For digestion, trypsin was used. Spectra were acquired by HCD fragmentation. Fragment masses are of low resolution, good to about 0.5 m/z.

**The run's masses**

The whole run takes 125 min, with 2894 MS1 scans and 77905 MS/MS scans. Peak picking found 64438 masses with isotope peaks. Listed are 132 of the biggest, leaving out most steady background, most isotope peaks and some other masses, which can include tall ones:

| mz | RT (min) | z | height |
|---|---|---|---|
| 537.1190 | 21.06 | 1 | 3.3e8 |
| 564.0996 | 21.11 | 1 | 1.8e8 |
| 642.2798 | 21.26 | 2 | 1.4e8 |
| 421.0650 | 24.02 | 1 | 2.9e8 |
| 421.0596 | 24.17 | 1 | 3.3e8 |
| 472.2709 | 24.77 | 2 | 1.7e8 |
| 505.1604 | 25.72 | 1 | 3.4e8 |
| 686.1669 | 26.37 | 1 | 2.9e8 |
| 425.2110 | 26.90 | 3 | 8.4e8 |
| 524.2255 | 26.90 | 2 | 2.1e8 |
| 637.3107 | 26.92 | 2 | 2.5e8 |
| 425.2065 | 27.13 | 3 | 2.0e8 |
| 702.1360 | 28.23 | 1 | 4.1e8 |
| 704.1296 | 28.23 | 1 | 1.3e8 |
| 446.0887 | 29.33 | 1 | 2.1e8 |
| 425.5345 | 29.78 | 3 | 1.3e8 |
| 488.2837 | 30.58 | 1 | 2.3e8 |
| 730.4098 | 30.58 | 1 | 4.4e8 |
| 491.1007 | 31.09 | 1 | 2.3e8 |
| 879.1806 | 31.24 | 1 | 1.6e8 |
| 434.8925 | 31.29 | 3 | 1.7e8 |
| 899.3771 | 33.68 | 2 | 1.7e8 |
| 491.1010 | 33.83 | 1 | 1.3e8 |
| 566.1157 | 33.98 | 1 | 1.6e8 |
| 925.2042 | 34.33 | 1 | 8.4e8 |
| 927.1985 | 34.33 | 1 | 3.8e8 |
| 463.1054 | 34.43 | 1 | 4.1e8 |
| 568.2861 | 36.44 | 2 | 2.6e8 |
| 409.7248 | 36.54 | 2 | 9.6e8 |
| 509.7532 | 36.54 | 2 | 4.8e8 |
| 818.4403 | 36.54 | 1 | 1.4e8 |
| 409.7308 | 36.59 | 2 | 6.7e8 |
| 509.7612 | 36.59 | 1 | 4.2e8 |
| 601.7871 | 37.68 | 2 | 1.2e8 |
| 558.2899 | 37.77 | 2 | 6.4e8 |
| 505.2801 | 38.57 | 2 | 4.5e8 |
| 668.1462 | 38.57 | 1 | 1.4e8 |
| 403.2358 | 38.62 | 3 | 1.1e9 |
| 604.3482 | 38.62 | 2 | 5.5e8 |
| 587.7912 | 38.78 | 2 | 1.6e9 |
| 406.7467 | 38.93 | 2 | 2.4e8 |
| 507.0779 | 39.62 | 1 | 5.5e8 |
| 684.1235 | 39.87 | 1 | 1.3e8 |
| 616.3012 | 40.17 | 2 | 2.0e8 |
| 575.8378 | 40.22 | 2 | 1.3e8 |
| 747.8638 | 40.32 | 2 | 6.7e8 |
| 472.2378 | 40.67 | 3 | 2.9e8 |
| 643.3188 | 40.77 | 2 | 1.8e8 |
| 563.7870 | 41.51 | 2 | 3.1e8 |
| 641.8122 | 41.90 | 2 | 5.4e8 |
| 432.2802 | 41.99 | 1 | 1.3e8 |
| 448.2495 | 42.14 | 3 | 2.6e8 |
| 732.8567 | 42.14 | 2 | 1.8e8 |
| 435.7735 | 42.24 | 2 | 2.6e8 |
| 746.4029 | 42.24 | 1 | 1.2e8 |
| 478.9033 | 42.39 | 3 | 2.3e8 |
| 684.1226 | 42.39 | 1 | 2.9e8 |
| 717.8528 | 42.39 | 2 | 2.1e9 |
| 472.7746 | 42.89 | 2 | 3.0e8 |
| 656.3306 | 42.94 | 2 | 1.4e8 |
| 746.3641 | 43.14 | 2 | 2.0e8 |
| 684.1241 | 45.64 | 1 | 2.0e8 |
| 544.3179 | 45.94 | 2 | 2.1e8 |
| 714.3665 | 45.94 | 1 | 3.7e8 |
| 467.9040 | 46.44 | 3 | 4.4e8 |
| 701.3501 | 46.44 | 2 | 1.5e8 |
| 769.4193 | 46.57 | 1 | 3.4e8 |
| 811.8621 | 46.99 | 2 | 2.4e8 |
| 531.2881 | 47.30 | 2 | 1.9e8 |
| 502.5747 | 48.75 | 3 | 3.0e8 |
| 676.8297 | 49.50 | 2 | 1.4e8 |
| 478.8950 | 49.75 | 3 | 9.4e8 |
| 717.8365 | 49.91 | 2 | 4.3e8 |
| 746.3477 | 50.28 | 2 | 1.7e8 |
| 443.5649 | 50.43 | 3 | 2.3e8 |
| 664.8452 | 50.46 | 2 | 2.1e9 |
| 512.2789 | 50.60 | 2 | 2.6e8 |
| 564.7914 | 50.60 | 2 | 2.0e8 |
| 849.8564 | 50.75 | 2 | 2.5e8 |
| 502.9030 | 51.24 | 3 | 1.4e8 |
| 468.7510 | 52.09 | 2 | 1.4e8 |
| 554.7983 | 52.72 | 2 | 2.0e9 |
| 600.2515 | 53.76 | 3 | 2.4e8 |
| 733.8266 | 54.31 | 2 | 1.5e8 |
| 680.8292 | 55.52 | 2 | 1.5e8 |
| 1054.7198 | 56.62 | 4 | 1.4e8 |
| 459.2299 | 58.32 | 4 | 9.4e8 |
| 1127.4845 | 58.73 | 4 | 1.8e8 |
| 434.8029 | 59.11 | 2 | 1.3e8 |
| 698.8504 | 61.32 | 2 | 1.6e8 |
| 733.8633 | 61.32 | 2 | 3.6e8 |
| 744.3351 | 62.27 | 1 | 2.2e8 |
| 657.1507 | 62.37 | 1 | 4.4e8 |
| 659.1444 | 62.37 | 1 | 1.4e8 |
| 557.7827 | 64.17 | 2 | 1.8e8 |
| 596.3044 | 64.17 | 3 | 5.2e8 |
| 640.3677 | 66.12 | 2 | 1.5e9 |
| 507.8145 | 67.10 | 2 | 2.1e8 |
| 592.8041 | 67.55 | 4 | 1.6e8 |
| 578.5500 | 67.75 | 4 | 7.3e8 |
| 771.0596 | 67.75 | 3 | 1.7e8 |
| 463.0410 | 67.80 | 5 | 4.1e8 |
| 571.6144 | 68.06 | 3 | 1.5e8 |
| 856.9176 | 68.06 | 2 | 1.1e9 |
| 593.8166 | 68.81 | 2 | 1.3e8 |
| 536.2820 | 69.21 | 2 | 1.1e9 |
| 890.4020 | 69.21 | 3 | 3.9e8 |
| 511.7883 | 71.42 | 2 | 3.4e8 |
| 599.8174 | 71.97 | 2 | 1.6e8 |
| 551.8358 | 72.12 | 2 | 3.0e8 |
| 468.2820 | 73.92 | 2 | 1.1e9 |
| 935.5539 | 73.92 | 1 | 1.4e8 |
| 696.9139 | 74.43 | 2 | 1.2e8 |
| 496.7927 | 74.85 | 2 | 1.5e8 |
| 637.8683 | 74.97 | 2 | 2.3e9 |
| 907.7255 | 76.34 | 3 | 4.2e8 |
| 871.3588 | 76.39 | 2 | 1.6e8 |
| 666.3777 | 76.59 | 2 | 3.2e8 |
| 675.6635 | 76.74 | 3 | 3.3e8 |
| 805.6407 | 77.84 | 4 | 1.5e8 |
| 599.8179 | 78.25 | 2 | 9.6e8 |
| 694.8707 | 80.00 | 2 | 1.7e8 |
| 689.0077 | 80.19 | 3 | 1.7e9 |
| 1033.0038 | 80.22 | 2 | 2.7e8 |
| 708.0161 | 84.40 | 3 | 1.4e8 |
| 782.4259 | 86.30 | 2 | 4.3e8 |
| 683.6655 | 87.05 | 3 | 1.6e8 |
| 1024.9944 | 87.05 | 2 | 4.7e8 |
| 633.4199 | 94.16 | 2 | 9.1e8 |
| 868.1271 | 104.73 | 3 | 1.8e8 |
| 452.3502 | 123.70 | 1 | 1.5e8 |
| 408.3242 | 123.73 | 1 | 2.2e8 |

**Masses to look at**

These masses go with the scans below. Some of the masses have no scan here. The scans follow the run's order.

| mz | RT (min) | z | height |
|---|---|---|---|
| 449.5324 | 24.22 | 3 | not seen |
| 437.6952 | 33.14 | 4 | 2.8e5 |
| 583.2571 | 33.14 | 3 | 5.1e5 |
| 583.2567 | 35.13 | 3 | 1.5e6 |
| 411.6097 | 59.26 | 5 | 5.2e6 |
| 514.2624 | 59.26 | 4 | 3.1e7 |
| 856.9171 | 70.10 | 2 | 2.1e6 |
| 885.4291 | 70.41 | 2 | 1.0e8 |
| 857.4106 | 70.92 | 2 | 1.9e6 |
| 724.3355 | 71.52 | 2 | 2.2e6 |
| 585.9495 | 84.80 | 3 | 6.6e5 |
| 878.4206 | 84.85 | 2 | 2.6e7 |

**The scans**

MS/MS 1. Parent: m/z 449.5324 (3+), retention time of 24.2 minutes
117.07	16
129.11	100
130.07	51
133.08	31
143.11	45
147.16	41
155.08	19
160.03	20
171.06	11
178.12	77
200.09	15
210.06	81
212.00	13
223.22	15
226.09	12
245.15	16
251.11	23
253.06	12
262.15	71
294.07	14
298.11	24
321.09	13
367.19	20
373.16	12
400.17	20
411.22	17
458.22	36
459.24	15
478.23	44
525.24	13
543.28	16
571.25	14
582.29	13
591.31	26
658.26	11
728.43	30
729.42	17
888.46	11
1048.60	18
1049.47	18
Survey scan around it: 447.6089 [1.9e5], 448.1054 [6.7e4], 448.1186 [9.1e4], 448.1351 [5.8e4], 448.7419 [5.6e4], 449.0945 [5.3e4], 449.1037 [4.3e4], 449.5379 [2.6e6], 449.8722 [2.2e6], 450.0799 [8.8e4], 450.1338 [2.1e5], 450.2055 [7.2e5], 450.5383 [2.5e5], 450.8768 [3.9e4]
Labelled peaks: 147.16 y(1), 262.15 y(2), 478.23 y(4), 591.31 y(5), 728.43 y(6), 888.46 y(7), 1048.60 y(8), 129.11 b(2), 200.09 b(3), 543.28 b(10)++, 245.15 y(2)-NH3, 373.16 y(3)-H2O, 729.42 y(6) isotope
What it could be:
1. AGAVC[Carbamidomethyl]C[Carbamidomethyl]HLSEDK, probability 99%

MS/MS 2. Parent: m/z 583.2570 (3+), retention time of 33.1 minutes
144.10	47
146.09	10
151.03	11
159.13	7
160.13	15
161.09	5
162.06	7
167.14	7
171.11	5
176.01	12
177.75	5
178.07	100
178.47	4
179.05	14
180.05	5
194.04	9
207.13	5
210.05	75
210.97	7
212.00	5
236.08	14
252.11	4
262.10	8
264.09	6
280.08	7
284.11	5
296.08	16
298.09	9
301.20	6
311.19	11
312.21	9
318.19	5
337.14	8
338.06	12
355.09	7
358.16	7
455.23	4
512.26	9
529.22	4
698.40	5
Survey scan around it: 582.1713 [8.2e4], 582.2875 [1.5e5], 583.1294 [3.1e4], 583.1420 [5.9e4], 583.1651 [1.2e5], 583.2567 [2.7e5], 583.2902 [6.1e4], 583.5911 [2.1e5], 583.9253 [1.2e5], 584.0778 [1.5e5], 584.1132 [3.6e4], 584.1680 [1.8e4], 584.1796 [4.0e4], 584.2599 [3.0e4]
Labelled peaks: 318.19 y(3), 512.26 y(4), 698.40 y(5), 151.03 b(2)++, 455.23 b(4)-NH3, 159.13 immonium W
What it could be:
1. YHGNAGDSFTWH[Carbamidomethyl]NGK, probability 30%

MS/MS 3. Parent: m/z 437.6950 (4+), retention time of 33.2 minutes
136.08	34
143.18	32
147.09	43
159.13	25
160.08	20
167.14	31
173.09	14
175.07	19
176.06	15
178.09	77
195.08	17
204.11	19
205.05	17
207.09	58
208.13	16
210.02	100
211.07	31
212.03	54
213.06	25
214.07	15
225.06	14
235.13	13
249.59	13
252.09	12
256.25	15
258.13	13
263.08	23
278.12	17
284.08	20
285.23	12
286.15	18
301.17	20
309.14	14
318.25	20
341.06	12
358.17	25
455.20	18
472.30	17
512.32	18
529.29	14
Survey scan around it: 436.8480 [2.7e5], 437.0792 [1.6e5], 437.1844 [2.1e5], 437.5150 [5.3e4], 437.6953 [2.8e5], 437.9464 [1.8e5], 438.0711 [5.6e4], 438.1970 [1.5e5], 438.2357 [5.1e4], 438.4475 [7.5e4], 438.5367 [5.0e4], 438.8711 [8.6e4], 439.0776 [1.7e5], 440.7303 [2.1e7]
Labelled peaks: 147.09 y(1), 204.11 y(2), 318.25 y(3), 512.32 y(4), 301.17 b(2), 472.30 b(4), 455.20 b(4)-NH3, 358.17 b(3) or b(7)++, 136.08 immonium Y, 159.13 immonium W
What it could be:
1. YHGNAGDSFTWH[Carbamidomethyl]NGK, probability 25%
2. [Carbamidomethyl]-YHGNAGDSFTWHNGK, probability 20%
3. YH[Carbamidomethyl]GNAGDSFTWHNGK, probability 20%
Too few site-determining ions to place the modification firmly.

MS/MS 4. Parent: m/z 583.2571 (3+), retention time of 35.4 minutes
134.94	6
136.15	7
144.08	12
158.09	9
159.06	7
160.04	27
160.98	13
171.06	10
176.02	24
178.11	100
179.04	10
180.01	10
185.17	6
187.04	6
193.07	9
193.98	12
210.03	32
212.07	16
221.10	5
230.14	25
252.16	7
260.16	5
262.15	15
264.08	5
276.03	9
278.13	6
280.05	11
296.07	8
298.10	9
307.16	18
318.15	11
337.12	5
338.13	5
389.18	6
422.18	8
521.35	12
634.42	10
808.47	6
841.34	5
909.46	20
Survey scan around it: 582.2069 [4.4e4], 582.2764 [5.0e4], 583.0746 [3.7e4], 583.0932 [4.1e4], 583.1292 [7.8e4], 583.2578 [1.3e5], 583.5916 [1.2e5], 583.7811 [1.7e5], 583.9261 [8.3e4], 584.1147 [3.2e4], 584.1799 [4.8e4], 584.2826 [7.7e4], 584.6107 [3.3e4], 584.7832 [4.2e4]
Labelled peaks: nothing assigned
What it could be: unassigned

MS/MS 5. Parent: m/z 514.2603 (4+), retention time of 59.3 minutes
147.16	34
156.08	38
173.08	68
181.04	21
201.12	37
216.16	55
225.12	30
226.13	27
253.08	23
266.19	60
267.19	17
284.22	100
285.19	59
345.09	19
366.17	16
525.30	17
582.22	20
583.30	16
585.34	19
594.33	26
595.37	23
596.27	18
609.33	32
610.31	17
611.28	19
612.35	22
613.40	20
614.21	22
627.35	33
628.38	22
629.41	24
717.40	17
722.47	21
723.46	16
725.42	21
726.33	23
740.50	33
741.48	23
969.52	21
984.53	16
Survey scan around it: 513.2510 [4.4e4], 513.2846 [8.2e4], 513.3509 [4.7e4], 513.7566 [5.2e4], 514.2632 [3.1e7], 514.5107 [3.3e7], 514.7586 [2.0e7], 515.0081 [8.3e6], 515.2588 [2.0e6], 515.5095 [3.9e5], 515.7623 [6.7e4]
Labelled peaks: 147.16 y(1), 284.22 y(2), 627.35 y(5), 740.50 y(6), 201.12 b(2), 266.19 y(2)-H2O, 609.33 y(5)-H2O, 722.47 y(6)-H2O, 173.08 a(2), 725.42 y(12)++ or b(6)-NH3
What it could be:
1. LSQEFHSLEDKLDLDHK, probability 90%

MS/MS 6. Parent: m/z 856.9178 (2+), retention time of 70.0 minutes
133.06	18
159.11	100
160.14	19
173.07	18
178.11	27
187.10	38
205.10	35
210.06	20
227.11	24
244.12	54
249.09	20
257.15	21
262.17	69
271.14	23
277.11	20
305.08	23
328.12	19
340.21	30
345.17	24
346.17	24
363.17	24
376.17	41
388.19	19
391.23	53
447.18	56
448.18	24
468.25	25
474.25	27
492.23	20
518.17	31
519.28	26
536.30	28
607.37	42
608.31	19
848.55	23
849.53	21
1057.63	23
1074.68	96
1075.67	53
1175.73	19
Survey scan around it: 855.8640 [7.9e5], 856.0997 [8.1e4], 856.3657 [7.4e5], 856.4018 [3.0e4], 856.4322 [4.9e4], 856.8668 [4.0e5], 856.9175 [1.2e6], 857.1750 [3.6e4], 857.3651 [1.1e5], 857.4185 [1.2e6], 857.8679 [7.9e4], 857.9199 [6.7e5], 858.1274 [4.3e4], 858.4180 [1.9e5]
Labelled peaks: 536.30 y(4), 607.37 y(5), 848.55 y(7), 1074.68 y(9), 1175.73 y(10), 205.10 b(2), 262.17 b(3), 391.23 b(4), 257.15 y(2)-H2O, 1057.63 y(9)-NH3, 187.10 b(2)-H2O, 244.12 b(3)-H2O, 363.17 a(4), 608.31 y(5) isotope, 1075.67 y(9) isotope
What it could be:
1. FGGEFTPELQANFQK, probability 99%

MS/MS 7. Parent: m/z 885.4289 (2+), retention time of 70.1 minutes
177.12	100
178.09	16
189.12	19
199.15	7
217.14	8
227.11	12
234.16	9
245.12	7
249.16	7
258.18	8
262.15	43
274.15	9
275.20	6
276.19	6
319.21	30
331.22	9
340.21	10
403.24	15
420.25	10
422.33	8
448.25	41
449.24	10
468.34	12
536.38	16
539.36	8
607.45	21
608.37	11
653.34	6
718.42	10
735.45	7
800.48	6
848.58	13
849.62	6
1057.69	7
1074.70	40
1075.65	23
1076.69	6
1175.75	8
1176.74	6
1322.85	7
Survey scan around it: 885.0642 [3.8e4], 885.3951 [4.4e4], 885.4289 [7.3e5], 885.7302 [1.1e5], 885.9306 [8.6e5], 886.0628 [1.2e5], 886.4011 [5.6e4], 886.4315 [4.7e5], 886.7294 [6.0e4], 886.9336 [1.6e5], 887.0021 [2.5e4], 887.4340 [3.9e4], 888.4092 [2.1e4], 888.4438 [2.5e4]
Relative to scan 6, the neutral mass is about 57.02 Da heavier. The peaks in common include that scan's y(4), y(5), y(7), y(9) and y(10). Shifted by that mass: scan 6's b(2) to 262.15, b(3) to 319.21, b(4) to 448.25.
Labelled peaks: 422.33 y(3), 536.38 y(4), 607.45 y(5), 735.45 y(6), 848.58 y(7), 1074.70 y(9), 1175.75 y(10), 1322.85 y(11), 262.15 b(2), 319.21 b(3), 448.25 b(4), 258.18 y(2)-NH3, 718.42 y(6)-NH3, 1057.69 y(9)-NH3, 245.12 b(2)-NH3, 177.12 a(1), 234.16 a(2), 420.25 a(4), 449.24 b(4) isotope, 608.37 y(5) isotope, 849.62 y(7) isotope, 1075.65 y(9) isotope, 1176.74 y(10) isotope
What it could be:
1. [Carbamidomethyl]-FGGEFTPELQANFQK, probability 75%

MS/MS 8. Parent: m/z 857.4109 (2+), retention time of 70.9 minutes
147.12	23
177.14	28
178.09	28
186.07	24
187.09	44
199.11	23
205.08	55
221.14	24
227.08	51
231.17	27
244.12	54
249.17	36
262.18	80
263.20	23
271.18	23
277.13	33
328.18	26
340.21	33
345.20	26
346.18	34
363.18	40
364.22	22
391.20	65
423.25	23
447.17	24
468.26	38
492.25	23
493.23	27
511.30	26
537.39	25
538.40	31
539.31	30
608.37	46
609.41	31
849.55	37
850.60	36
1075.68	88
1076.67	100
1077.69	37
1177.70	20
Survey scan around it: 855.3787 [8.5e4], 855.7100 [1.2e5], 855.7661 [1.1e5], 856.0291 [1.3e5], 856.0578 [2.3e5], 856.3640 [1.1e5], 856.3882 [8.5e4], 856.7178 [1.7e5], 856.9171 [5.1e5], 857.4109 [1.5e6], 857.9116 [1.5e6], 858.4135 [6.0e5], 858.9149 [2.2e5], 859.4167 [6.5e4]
Against scan 6, this peptide measures about 0.99 Da heavier. Shared peaks include that scan's b(2), b(3) and b(4).
Labelled peaks: 147.12 y(1), 423.25 y(3), 537.39 y(4), 608.37 y(5), 849.55 y(7), 1075.68 y(9), 205.08 b(2), 262.18 b(3), 391.20 b(4), 1177.70 b(11), 187.09 b(2)-H2O, 244.12 b(3)-H2O, 177.14 a(2), 363.18 a(4), 538.40 y(9)++ or b(5)
What it could be:
1. FGGEFTPELQANFQ[Deamidated]K, probability 95%

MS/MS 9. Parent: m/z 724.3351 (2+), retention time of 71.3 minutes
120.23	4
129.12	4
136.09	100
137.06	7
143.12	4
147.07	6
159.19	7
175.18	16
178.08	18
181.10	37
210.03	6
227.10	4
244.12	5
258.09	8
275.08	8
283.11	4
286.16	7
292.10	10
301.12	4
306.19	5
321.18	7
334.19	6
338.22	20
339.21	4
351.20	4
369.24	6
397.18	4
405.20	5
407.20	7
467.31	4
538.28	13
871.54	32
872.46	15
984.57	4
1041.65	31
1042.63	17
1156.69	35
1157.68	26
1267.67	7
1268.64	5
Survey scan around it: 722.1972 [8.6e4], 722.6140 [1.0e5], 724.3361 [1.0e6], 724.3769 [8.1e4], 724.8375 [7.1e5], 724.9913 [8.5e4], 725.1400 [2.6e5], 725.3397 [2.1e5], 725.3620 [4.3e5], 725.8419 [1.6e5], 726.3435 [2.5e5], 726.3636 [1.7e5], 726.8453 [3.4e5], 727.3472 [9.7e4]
Labelled peaks: 175.18 y(1), 338.22 y(2), 467.31 y(3), 538.28 y(4), 871.54 y(6), 984.57 y(7), 1041.65 y(8), 1156.69 y(9), 292.10 b(2), 407.20 b(3), 321.18 y(2)-NH3, 1267.67 y(10)-NH3, 275.08 b(2)-NH3, 120.23 immonium F, 159.19 immonium W, 872.46 y(6) isotope, 1042.63 y(8) isotope, 1157.68 y(9) isotope, 1268.64 y(10)-NH3 isotope
What it could be:
1. YQDGIFWAEYR, probability 99%

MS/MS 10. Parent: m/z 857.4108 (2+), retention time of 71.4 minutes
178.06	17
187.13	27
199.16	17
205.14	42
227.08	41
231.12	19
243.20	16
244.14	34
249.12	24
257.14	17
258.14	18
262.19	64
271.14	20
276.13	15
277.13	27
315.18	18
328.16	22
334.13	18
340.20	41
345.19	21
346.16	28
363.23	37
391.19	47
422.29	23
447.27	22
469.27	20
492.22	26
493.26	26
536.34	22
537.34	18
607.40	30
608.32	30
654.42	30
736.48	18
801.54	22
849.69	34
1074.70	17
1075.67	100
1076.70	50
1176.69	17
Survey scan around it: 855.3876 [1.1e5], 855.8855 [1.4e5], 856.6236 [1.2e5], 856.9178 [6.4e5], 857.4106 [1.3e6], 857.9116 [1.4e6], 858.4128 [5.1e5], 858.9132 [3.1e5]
The same precursor as scan 8 and at about the same time. A modification may sit on another residue here, which would move the fragments between the two sites. Shared peaks include that scan's b(2), b(3), b(4), y(4), y(5), y(7) and y(9).
Labelled peaks: 422.29 y(3), 537.34 y(4), 608.32 y(5), 736.48 y(6), 849.69 y(7), 1075.67 y(9), 1176.69 y(10), 205.14 b(2), 262.19 b(3), 391.19 b(4), 257.14 y(2)-H2O, 258.14 y(2)-NH3, 187.13 b(2)-H2O, 244.14 b(3)-H2O, 363.23 a(4), 1076.70 y(9) isotope
What it could be:
1. FGGEFTPELQAN[Deamidated]FQK, probability 60%
2. FGGEFTPELQ[Deamidated]ANFQK, probability 30%
3. FGGEFTPELQANFQ[Deamidated]K, probability 5%
Too few site-determining ions to place the modification firmly.

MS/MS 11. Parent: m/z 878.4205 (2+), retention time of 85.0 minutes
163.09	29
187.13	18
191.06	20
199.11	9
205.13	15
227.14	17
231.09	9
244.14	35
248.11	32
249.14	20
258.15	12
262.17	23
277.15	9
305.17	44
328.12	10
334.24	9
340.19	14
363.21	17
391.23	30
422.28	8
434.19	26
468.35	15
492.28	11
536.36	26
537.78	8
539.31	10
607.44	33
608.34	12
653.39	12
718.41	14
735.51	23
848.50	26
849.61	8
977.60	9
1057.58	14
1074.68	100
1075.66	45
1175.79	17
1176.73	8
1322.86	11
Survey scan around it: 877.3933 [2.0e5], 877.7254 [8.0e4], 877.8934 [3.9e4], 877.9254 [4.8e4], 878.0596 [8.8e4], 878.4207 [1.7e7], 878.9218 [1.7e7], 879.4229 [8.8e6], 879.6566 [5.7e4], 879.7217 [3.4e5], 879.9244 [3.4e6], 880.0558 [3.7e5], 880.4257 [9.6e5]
Compared with scan 6, this peptide measures about 43.01 Da heavier. Shared peaks include scan 6's y(4), y(5), y(7), y(9) and y(10). Shifted by that mass: that scan's b(2) to 248.11, b(3) to 305.17, b(4) to 434.19.
Labelled peaks: 422.28 y(3), 536.36 y(4), 607.44 y(5), 735.51 y(6), 848.50 y(7), 977.60 y(8), 1074.68 y(9), 537.78 y(9)++, 1175.79 y(10), 1322.86 y(11), 191.06 b(1), 248.11 b(2), 305.17 b(3), 434.19 b(4), 258.15 y(2)-NH3, 718.41 y(6)-NH3, 1057.58 y(9)-NH3, 163.09 a(1), 277.15 a(3), 608.34 y(5) isotope, 849.61 y(7) isotope, 1075.66 y(9) isotope, 1176.73 y(10) isotope
What it could be:
1. [Carbamyl]-FGGEFTPELQANFQK, probability 90%

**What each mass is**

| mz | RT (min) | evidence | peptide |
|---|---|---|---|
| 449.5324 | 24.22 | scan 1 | AGAVC[Carbamidomethyl]C[Carbamidomethyl]HLSEDK |
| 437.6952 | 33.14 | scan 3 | YHGNAGDSFTWH[Carbamidomethyl]NGK (only a guess) |
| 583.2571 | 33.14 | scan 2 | YHGNAGDSFTWH[Carbamidomethyl]NGK (only a guess) |
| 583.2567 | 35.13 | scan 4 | not assigned |
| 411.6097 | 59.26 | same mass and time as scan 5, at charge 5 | LSQEFHSLEDKLDLDHK |
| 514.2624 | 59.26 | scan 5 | LSQEFHSLEDKLDLDHK |
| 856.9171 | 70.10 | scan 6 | FGGEFTPELQANFQK |
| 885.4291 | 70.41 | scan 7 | [Carbamidomethyl]-FGGEFTPELQANFQK (uncertain) |
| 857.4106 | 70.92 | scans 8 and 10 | FGGEFTPELQANFQ[Deamidated]K |
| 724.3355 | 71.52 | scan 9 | YQDGIFWAEYR |
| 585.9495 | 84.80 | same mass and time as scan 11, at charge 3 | [Carbamyl]-FGGEFTPELQANFQK |
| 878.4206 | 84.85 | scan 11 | [Carbamyl]-FGGEFTPELQANFQK |